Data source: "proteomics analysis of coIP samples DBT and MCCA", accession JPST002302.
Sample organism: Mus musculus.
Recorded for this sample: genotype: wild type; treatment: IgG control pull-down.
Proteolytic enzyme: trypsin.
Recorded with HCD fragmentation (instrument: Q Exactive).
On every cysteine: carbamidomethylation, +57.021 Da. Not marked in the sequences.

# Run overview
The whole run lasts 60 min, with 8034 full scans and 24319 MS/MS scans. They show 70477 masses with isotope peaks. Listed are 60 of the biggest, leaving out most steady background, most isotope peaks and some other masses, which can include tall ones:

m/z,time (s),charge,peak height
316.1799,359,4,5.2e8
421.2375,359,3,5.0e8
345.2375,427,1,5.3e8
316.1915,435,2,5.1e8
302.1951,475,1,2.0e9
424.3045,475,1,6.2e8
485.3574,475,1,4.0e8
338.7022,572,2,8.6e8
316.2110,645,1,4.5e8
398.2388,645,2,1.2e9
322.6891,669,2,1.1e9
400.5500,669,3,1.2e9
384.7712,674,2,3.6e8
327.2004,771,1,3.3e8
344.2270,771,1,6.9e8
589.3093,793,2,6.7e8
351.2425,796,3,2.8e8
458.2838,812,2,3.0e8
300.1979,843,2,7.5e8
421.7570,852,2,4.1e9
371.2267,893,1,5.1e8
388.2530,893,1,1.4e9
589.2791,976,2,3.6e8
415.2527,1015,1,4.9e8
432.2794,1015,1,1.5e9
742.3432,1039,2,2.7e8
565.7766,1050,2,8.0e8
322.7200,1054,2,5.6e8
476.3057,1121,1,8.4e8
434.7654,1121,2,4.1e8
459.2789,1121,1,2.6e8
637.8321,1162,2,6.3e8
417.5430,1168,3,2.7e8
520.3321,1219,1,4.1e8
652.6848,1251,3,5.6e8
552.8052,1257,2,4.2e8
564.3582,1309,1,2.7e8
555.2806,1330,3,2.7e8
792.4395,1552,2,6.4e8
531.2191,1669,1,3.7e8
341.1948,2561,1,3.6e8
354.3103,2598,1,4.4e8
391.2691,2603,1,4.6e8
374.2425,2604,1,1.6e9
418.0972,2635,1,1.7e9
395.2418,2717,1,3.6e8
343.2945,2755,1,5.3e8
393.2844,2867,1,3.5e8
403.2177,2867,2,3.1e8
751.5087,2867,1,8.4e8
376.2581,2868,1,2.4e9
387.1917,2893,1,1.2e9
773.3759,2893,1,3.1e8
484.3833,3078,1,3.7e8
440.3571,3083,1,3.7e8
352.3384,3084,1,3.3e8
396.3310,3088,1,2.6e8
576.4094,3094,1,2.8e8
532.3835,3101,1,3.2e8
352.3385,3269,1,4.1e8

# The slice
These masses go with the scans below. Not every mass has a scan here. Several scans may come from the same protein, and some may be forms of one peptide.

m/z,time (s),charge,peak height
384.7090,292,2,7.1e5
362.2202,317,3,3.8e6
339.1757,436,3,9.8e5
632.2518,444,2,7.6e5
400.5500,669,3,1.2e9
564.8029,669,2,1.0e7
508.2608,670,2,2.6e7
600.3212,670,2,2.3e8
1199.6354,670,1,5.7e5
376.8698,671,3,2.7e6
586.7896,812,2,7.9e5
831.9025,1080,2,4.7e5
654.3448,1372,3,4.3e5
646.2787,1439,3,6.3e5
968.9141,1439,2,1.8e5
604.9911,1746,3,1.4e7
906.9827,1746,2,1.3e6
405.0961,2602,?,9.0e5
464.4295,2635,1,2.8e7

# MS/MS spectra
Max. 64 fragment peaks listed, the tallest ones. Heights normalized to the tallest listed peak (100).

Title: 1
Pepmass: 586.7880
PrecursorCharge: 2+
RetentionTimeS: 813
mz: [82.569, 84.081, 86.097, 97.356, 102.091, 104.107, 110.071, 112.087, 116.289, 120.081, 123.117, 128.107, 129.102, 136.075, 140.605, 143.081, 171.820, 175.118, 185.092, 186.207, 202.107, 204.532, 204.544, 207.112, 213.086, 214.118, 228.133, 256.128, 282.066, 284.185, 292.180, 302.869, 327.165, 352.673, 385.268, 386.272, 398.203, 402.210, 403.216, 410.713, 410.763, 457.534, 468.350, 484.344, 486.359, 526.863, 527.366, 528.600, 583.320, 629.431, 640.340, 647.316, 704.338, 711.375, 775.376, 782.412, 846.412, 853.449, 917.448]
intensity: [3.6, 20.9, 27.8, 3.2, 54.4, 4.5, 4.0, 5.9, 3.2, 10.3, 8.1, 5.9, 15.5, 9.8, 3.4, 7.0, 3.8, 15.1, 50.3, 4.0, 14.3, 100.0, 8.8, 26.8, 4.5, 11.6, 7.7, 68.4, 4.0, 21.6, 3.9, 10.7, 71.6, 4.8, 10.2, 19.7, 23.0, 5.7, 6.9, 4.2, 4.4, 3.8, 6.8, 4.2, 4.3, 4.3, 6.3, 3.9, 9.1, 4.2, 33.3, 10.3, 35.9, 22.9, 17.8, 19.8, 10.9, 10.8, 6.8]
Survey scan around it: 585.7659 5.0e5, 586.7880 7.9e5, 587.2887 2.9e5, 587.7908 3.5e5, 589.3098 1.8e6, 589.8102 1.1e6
ID: (+42.01)-AAAAAAGPEM(+15.99)VR
P(correct): 99%
Source protein: Mitogen-activated protein kinase 1 (Mapk1, P63085)
Peak identities: 112.09 [Imm-R-17], 175.12 [y(1)], 185.09 [b(2)], 214.12 [internal AAA], 228.13 [a(3)], 256.13 [b(3)], 327.17 [b(4)], 352.67 [y(6)(2+)], 398.20 [b(5)], 583.32 [y(5)-64], 640.34 [y(6)-64], 647.32 [y(5)], 704.34 [y(6)], 711.38 [y(7)-64], 775.38 [y(7)], 782.41 [y(8)-64], 846.41 [y(8)], 853.45 [y(9)-64], 917.45 [y(9)]

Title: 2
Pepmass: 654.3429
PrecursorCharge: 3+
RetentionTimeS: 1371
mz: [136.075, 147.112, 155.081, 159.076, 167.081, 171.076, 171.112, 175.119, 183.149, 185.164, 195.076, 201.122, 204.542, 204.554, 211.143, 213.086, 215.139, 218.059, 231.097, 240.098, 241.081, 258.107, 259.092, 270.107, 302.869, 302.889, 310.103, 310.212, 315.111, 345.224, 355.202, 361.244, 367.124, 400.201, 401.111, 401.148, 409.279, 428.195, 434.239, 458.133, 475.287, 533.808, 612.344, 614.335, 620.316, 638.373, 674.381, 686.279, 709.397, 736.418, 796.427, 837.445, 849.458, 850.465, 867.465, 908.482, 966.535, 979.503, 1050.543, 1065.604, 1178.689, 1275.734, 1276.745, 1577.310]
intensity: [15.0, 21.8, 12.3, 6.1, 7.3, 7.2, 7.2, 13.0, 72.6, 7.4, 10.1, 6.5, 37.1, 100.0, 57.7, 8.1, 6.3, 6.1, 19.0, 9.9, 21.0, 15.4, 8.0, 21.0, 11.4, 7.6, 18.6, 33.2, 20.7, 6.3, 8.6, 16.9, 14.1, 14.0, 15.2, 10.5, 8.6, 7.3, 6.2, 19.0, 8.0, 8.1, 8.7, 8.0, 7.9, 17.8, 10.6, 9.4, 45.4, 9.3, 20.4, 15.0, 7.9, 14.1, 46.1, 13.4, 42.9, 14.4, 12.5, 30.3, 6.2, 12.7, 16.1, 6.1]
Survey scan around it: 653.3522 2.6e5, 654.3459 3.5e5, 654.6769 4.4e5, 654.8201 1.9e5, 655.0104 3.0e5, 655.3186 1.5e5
ID: EECGPLPIVVASPHGALSK
P(correct): 99%
Source protein: Small ribosomal subunit protein uS5m (Mrps5, Q99N87)
Peak identities: 147.11 [y(1)], 201.12 [y(4)-17(2+)], 231.10 [a(2)], 241.08 [b(2)-18], 259.09 [b(2)], 310.21 [internal PIV], 315.11 [internal CGP], 355.20 [y(7)(2+)], 401.11 [b(3)-18], 409.28 [internal PIVV], 428.20 [internal CGPL], 434.24 [y(9)(2+)], 458.13 [b(4)-18], 475.29 [y(5)], 612.34 [y(6)], 638.37 [y(13)(2+)], 686.28 [b(6)], 709.40 [y(7)], 796.43 [y(8)], 849.46 [y(9)-18], 867.47 [y(9)], 966.54 [y(10)], 1065.60 [y(11)], 1178.69 [y(12)], 1275.73 [y(13)], 1276.75 [y(13) iso1]

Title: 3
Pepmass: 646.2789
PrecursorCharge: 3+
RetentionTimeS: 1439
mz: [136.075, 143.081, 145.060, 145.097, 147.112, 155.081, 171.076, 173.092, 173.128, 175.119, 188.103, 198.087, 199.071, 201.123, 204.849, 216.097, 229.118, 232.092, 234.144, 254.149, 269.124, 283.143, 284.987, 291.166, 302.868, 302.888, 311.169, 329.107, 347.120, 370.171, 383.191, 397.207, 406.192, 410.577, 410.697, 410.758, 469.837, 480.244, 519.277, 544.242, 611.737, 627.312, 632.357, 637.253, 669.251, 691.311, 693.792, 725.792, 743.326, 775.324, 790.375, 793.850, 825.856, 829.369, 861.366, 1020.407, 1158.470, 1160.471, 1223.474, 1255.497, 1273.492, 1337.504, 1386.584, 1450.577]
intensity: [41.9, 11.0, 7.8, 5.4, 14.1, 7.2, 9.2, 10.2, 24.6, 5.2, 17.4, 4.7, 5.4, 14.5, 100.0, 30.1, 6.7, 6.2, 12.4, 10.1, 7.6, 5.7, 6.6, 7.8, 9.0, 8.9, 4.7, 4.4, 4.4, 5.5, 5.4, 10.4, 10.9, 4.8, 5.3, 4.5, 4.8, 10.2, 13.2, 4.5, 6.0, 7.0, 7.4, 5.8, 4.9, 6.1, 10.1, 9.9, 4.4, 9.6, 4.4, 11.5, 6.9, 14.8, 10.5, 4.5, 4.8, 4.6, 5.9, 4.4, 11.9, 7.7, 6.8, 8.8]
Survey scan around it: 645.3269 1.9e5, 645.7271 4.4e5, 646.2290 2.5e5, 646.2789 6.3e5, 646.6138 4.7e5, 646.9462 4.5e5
ID: NTATVLDSDGSYFM(+15.99)YSK, carrying a sodium ion in place of a proton (+21.982 Da) at an undetermined site
P(correct): 90%
Source protein: Ig-like domain-containing protein (Q9D8L4)
Peak identities: 136.08 [Imm-Y], 147.11 [y(1)], 188.10 [a(2)], 198.09 [b(2)-18], 199.07 [b(2)-17], 216.10 [b(2)], 234.14 [y(2)], 269.12 [b(3)-18], 370.17 [b(4)-18], 397.21 [y(3)], 480.24 [y(4)-64], 544.24 [y(4)], 611.74 [y(10)(2+)], 627.31 [y(5)-64], 637.25 [y(11)-64(2+)], 669.25 [y(11)(2+)], 691.31 [y(5)], 693.79 [y(12)-64(2+)], 725.79 [y(12)(2+)], 743.33 [y(13)-64(2+)], 775.32 [y(13)(2+)], 790.38 [y(6)-64], 793.85 [y(14)-64(2+)], 825.86 [y(14)(2+)], 829.37 [y(15)-64(2+)], 861.37 [y(15)(2+)], 1158.47 [y(10)-64], 1273.49 [y(11)-64], 1337.50 [y(11)], 1386.58 [y(12)-64], 1450.58 [y(12)]

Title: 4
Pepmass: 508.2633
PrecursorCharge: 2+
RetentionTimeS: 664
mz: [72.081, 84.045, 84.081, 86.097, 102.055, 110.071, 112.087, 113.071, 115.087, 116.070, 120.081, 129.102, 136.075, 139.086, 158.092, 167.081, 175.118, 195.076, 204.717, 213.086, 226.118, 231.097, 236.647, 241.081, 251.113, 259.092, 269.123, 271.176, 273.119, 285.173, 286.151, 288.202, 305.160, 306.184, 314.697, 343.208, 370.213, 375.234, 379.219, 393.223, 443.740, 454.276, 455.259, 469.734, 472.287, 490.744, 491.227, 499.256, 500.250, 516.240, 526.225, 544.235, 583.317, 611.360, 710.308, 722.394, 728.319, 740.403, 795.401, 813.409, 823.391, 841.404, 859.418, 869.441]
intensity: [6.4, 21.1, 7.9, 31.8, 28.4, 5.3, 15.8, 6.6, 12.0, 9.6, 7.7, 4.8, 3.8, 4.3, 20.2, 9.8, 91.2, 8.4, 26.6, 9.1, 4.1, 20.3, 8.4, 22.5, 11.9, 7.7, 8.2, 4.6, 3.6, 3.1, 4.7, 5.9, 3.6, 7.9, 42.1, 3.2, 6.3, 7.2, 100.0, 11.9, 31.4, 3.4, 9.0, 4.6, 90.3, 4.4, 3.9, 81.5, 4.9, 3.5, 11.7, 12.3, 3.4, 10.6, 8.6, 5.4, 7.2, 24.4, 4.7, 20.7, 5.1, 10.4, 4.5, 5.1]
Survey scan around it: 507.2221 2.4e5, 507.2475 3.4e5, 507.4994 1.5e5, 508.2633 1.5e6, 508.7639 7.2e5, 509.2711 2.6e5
ID: EEERPSLR
P(correct): 99%
Source protein: Ribonuclease inhibitor (Rnh1, Q91VI7)
Peak identities: 84.05 [Imm-E-18], 86.10 [Imm-L/I], 102.06 [a(1)], 112.09 [Imm-R-17], 158.09 [y(1)-17], 175.12 [y(1)], 231.10 [a(2)], 236.65 [y(4)(2+)], 241.08 [b(2)-18], 259.09 [b(2)], 271.18 [y(2)-17], 286.15 [internal ER], 288.20 [y(2)], 306.18 [y(5)-17(2+)], 314.70 [y(5)(2+)], 370.21 [y(6)-18(2+)], 375.23 [y(3)], 379.22 [y(6)(2+)], 443.74 [y(7)(2+)], 454.28 [y(4)-18], 455.26 [y(4)-17], 472.29 [y(4)], 499.26 [p-18(2+)], 516.24 [a(4)], 526.23 [b(4)-18], 544.24 [b(4)], 611.36 [y(5)-17], 710.31 [b(6)-18], 728.32 [b(6)], 740.40 [y(6)-17], 813.41 [a(7)], 823.39 [b(7)-18], 841.40 [b(7)], 869.44 [y(7)-17]

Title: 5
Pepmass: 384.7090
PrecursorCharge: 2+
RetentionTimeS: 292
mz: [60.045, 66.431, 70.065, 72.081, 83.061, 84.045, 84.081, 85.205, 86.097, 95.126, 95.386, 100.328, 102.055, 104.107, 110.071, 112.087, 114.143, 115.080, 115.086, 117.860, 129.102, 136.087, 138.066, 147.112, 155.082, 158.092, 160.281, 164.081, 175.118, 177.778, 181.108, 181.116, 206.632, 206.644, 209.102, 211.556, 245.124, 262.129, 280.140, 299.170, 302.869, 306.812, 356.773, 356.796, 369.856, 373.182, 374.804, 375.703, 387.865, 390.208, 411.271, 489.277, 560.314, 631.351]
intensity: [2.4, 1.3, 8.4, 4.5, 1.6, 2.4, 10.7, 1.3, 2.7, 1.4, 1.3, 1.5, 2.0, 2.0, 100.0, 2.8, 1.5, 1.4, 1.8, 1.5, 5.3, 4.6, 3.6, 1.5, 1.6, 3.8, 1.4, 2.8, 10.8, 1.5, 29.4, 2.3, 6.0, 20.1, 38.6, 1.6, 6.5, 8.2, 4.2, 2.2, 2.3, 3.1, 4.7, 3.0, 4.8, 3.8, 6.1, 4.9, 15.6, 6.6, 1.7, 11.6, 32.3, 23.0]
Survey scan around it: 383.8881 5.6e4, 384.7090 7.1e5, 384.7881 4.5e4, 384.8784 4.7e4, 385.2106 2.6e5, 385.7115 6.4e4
ID: HAAVGASR
P(correct): 99%
Source protein: Electron transfer flavoprotein subunit alpha, mitochondrial (Etfa, Q99LC5)
Peak identities: 60.05 [Imm-S], 72.08 [Imm-V], 110.07 [Imm-H], 112.09 [Imm-R-17], 158.09 [y(1)-17], 175.12 [y(1)], 181.11 [a(2)], 209.10 [b(2)], 245.12 [y(2)-17], 262.13 [b(3)-18], 280.14 [b(3)], 299.17 [internal AAVG], 373.18 [y(4)-17], 375.70 [p-18(2+)], 390.21 [y(4)], 489.28 [y(5)], 560.31 [y(6)], 631.35 [y(7)]

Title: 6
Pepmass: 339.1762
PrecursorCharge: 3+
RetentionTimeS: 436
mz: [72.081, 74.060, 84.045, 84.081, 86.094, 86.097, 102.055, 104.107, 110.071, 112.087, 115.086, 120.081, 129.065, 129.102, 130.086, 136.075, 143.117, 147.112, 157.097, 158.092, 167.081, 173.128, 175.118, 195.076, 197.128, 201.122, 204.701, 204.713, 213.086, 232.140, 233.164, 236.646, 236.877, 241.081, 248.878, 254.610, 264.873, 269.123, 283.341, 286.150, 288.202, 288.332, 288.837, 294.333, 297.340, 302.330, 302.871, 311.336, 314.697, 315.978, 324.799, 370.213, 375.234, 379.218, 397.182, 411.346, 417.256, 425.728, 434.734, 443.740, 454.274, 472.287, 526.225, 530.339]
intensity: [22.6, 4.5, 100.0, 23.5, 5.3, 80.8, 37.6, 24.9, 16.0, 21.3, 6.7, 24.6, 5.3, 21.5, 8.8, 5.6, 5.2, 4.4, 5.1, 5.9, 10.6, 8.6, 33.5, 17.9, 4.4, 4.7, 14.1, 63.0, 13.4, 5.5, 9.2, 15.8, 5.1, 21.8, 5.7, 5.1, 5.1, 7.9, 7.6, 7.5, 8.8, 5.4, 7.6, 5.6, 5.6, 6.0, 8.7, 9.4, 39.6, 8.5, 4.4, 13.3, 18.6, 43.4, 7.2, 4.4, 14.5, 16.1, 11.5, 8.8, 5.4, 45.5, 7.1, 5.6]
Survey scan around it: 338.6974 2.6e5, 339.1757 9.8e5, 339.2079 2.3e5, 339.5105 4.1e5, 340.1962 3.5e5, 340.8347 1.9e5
Same neutral mass as scan 4, in a different charge state, but 4 min earlier. The peaks in common include scan 4's y(1), y(2), y(3), y(4), y(4)(2+), y(5)(2+), y(6)(2+) and y(7)(2+).
ID: EEERPSLR
P(correct): 99%
Source protein: Ribonuclease inhibitor (Rnh1, Q91VI7)
Peak identities: 84.05 [Imm-E-18], 86.10 [Imm-L/I], 102.06 [a(1)], 112.09 [Imm-R-17], 158.09 [y(1)-17], 175.12 [y(1)], 236.65 [y(4)(2+)], 241.08 [b(2)-18], 288.20 [y(2)], 314.70 [y(5)(2+)], 370.21 [y(6)-18(2+)], 375.23 [y(3)], 379.22 [y(6)(2+)], 434.73 [y(7)-18(2+)], 443.74 [y(7)(2+)], 454.27 [y(4)-18], 472.29 [y(4)], 526.23 [b(4)-18]

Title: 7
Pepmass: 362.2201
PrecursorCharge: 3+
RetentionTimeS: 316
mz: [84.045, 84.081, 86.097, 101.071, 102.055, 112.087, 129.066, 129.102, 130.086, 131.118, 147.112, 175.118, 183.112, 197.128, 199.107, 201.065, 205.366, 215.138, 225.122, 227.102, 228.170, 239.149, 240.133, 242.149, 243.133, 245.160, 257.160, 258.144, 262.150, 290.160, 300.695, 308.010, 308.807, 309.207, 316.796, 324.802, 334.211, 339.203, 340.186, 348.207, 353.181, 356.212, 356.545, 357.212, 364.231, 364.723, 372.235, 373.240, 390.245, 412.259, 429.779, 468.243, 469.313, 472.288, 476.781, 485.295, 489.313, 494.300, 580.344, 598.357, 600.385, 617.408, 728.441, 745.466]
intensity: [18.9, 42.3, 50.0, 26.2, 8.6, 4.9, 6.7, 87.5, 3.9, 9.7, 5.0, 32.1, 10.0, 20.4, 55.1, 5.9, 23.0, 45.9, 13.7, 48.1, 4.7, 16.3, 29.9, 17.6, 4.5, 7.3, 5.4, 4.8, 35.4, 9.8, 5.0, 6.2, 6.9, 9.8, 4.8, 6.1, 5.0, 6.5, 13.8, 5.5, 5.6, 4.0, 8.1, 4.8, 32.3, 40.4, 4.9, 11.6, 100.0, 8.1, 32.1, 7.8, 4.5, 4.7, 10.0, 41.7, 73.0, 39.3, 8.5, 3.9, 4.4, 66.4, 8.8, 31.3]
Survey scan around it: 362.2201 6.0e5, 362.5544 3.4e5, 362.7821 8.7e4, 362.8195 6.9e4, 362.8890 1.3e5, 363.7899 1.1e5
ID: IQKN(+0.98)LPKSR
P(correct): 95%
Source protein: Pre-mRNA-processing factor 39 (Prpf39, Q8K2Z2)
Peak identities: 84.05 [Imm-Q-17], 84.08 [Imm-K-17], 86.10 [Imm-L/I], 101.07 [Imm-Q], 112.09 [Imm-R-17], 175.12 [y(1)], 225.12 [b(2)-17], 242.15 [b(2)], 262.15 [y(2)], 300.70 [y(5)(2+)], 339.20 [b(6)-18(2+)], 348.21 [b(6)(2+)], 356.21 [p-18(3+)], 356.55 [p-17(3+)], 357.21 [internal KN(+0.98)L], 372.24 [y(3)-18], 390.25 [y(3)], 468.24 [b(4)-17], 580.34 [b(5)-18], 598.36 [b(5)], 600.39 [y(5)]

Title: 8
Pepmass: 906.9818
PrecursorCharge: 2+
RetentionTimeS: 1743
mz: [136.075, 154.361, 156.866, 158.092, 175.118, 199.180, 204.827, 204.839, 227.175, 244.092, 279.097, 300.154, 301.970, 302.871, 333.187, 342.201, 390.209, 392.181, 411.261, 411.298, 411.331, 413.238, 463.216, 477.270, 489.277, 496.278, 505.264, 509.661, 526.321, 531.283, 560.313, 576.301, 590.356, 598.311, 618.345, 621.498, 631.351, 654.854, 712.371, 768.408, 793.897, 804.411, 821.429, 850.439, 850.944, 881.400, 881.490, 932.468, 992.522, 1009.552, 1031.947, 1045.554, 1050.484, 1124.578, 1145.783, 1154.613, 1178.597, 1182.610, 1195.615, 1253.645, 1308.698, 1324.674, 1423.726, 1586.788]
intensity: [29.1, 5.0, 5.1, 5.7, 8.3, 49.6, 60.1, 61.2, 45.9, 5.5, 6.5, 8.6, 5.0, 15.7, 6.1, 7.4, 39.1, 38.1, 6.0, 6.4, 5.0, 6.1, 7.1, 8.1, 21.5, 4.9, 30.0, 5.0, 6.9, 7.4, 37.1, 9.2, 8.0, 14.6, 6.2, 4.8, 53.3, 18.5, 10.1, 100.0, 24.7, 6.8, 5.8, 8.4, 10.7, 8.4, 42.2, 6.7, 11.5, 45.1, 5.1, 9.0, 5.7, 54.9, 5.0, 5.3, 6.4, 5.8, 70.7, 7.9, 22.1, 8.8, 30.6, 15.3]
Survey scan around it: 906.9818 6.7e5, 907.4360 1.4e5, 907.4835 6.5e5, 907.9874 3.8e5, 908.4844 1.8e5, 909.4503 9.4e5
Compared with scan 5, this peptide measures about 1044.55 Da heavier. The peaks in common include scan 5's y(1), y(4), y(5), y(6) and y(7). Shifted by that mass: scan 5's b(2) to 1253.65 (b(11) here), b(3) to 1324.67 (b(12) here).
ID: LLYDLADQLHAAVGASR
P(correct): 99%
Source protein: Electron transfer flavoprotein subunit alpha, mitochondrial (Etfa, Q99LC5)
Peak identities: 136.08 [Imm-Y], 158.09 [y(1)-17], 175.12 [y(1)], 199.18 [a(2)], 227.18 [b(2)], 244.09 [internal DQ], 279.10 [internal YD], 300.15 [internal DLA], 333.19 [y(3)], 390.21 [y(4)], 392.18 [internal LYD], 463.22 [internal YDLA], 477.27 [a(4)], 489.28 [y(5)], 496.28 [y(10)-18(2+)], 505.26 [b(4)], 560.31 [y(6)], 590.36 [a(5)], 598.31 [y(12)(2+)], 618.35 [b(5)], 631.35 [y(7)], 654.85 [y(13)(2+)], 768.41 [y(8)], 793.90 [y(15)(2+)], 804.41 [b(7)], 850.44 [y(16)(2+)], 850.94 [y(16)(2+) iso1], 881.49 [y(9)], 932.47 [b(8)], 992.52 [y(10)-17], 1009.55 [y(10)], 1045.55 [b(9)], 1124.58 [y(11)], 1154.61 [a(10)], 1178.60 [y(12)-17], 1182.61 [b(10)], 1195.62 [y(12)], 1253.65 [b(11)], 1308.70 [y(13)], 1324.67 [b(12)], 1423.73 [y(14)], 1586.79 [y(15)]

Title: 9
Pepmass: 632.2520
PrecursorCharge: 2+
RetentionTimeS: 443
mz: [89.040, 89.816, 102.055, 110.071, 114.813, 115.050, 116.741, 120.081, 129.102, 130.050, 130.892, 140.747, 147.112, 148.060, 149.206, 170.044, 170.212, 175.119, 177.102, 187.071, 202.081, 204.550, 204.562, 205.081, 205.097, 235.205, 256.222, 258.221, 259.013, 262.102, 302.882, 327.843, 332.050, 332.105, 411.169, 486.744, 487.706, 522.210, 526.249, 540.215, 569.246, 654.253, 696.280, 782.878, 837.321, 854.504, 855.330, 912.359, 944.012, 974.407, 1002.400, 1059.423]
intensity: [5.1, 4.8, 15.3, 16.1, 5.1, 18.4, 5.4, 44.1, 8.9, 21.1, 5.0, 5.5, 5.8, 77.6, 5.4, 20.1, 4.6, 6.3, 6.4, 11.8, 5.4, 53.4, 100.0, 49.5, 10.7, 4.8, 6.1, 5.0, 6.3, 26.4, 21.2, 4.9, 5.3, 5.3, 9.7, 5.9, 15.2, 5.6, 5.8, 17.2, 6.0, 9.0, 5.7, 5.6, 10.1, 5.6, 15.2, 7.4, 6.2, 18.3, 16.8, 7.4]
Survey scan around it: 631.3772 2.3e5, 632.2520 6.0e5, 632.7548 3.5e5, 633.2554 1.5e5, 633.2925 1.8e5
ID: none found

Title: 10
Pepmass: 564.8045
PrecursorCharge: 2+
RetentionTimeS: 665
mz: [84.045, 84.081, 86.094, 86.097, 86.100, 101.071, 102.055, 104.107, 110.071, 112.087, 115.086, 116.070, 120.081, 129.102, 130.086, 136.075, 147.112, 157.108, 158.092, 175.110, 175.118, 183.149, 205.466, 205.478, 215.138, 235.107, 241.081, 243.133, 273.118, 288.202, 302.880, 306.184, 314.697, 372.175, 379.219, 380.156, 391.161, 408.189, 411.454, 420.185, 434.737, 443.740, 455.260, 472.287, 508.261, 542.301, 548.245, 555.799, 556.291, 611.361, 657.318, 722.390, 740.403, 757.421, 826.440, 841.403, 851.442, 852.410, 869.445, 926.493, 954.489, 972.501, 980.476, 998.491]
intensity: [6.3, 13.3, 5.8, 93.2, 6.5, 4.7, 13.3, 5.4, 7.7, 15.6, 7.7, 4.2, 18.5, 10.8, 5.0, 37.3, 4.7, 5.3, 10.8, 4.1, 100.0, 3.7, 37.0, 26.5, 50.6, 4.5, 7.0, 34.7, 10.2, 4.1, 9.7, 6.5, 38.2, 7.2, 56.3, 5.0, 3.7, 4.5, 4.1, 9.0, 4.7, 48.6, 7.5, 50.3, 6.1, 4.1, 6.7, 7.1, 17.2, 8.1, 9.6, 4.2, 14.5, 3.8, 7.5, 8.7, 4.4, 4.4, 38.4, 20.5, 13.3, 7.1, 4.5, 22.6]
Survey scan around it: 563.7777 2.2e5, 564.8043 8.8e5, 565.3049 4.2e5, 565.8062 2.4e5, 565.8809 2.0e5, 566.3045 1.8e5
Relative to scan 4, this peptide measures about 113.08 Da heavier. The two peak together, so the shorter may have broken off the longer in the ion source. The peaks in common include that scan's y(1), y(2), y(4), y(5)(2+), y(6)(2+) and y(7)(2+). Shifted by that mass: that scan's b(2) to 372.18 (b(3) here), b(4) to 657.32 (b(5) here), b(6) to 841.40 (b(7) here), b(7) to 954.49 (b(8) here).
ID: LEEERPSLR
P(correct): 99%
Source protein: Ribonuclease inhibitor (Rnh1, Q91VI7)
Peak identities: 84.05 [Imm-E-18], 86.10 [Imm-L/I], 102.06 [Imm-E], 112.09 [Imm-R-17], 157.11 [y(1)-18], 158.09 [y(1)-17], 175.12 [y(1)], 215.14 [a(2)], 243.13 [b(2)], 288.20 [y(2)], 306.18 [y(5)-17(2+)], 314.70 [y(5)(2+)], 372.18 [b(3)], 379.22 [y(6)(2+)], 434.74 [y(7)-18(2+)], 443.74 [y(7)(2+)], 455.26 [y(4)-17], 472.29 [y(4)], 508.26 [y(8)(2+)], 555.80 [p-18(2+)], 556.29 [p-17(2+)], 611.36 [y(5)-17], 657.32 [b(5)], 740.40 [y(6)-17], 841.40 [b(7)], 869.45 [y(7)-17], 926.49 [a(8)], 954.49 [b(8)], 998.49 [y(8)-17]

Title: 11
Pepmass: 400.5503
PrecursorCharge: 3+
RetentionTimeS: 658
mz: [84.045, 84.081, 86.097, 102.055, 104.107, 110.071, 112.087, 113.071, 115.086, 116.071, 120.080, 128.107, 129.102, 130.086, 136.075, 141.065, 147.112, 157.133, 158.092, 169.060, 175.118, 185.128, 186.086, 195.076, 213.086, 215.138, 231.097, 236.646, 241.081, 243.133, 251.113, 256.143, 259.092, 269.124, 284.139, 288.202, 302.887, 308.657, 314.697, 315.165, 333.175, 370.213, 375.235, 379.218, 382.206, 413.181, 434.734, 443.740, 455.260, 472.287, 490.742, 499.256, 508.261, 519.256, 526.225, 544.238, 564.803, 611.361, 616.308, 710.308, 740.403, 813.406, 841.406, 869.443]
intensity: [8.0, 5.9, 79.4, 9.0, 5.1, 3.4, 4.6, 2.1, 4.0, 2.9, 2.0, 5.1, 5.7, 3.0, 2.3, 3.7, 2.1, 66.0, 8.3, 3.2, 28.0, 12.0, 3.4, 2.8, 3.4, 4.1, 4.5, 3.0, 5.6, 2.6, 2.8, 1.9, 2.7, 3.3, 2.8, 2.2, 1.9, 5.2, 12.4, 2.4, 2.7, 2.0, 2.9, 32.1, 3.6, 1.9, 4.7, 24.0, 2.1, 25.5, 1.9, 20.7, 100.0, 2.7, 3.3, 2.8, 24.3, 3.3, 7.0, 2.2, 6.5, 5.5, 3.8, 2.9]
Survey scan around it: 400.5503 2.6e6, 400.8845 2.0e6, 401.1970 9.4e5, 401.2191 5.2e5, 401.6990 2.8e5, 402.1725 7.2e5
Against scan 10, this peptide measures about 71.03 Da heavier. The two peak together, so the shorter may have broken off the longer in the ion source. Recurring here: that scan's y(1), y(2), y(4), y(5)(2+), y(6)(2+), y(7)(2+) and y(8)(2+).
ID: ALEEERPSLR
P(correct): 99%
Source protein: Ribonuclease inhibitor (Rnh1, Q91VI7)
Peak identities: 84.05 [Imm-E-18], 86.10 [Imm-L/I], 102.06 [Imm-E], 112.09 [Imm-R-17], 157.13 [a(2)], 158.09 [y(1)-17], 175.12 [y(1)], 185.13 [b(2)], 215.14 [internal LE-28], 231.10 [internal EE-28], 236.65 [y(4)(2+)], 241.08 [internal EE-18], 243.13 [internal LE], 259.09 [internal EE], 288.20 [y(2)], 314.70 [y(5)(2+)], 370.21 [y(6)-18(2+)], 375.24 [y(3)], 379.22 [y(6)(2+)], 434.73 [y(7)-18(2+)], 443.74 [y(7)(2+)], 455.26 [y(4)-17], 472.29 [y(4)], 499.26 [y(8)-18(2+)], 508.26 [y(8)(2+)], 544.24 [internal EEER], 564.80 [y(9)(2+)], 611.36 [y(5)-17], 740.40 [y(6)-17], 869.44 [y(7)-17]

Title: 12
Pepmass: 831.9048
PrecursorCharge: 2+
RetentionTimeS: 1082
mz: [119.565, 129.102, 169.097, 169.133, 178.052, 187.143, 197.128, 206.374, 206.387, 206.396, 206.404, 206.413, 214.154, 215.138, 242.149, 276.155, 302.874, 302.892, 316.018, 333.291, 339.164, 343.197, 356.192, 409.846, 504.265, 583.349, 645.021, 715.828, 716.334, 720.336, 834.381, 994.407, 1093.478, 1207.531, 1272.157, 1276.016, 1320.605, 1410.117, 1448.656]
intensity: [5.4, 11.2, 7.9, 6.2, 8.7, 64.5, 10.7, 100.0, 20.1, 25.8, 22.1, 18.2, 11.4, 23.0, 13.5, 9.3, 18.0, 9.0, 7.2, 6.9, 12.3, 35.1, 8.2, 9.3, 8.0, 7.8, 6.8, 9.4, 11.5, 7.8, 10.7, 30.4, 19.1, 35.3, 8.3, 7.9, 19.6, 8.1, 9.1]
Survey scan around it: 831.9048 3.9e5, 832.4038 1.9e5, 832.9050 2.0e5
ID: TIQLNVCNSEEVEK
P(correct): 99%
Source protein: D-beta-hydroxybutyrate dehydrogenase, mitochondrial (Bdh1, Q80XN0)
Peak identities: 129.10 [y(1)-18], 187.14 [a(2)], 197.13 [b(2)-18], 214.15 [internal IQ-28], 215.14 [b(2)], 242.15 [internal IQ], 276.16 [y(2)], 343.20 [b(3)], 356.19 [internal QLN], 504.27 [y(4)], 715.83 [y(12)-18(2+)], 716.33 [y(12)-18(2+) iso1], 720.34 [y(6)], 834.38 [y(7)], 994.41 [y(8)], 1093.48 [y(9)], 1207.53 [y(10)], 1320.61 [y(11)], 1448.66 [y(12)]

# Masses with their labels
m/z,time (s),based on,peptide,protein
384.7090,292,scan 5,HAAVGASR,Etfa
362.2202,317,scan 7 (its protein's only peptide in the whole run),IQKN(+0.98)LPKSR,Prpf39 (rests on one peptide)
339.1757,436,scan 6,EEERPSLR,Rnh1
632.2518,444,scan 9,unlabelled,-
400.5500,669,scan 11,ALEEERPSLR,Rnh1
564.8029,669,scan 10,LEEERPSLR,Rnh1
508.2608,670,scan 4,EEERPSLR,Rnh1
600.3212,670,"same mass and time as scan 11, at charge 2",ALEEERPSLR,Rnh1
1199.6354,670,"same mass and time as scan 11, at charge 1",ALEEERPSLR,Rnh1
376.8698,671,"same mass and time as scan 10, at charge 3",LEEERPSLR,Rnh1
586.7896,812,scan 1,(+42.01)-AAAAAAGPEM(+15.99)VR,Mapk1
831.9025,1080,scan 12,TIQLNVCNSEEVEK,Bdh1
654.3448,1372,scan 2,EECGPLPIVVASPHGALSK,Mrps5
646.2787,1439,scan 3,"NTATVLDSDGSYFM(+15.99)YSK, carrying a sodium ion in place of a proton (+21.982 Da) at an undetermined site",Ig-like domain-containing protein (Q9D8L4)
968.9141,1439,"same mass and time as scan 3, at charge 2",NTATVLDSDGSYFM(+15.99)YSK + a sodium ion in place of a proton (+21.982 Da) (site open),Ig-like domain-containing protein (Q9D8L4)
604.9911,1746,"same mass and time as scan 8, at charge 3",LLYDLADQLHAAVGASR,Etfa
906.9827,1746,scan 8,LLYDLADQLHAAVGASR,Etfa
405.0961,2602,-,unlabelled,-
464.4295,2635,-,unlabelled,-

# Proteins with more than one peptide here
- Scans 4, 6, 10 and 11: 3 peptides of Ribonuclease inhibitor (Rnh1, Q91VI7). These scans cover residues 444-453 of its 456 residues.
- Scans 5 and 8: 2 peptides of Electron transfer flavoprotein subunit alpha, mitochondrial (Etfa, Q99LC5). These scans cover residues 233-249 of its 333 residues.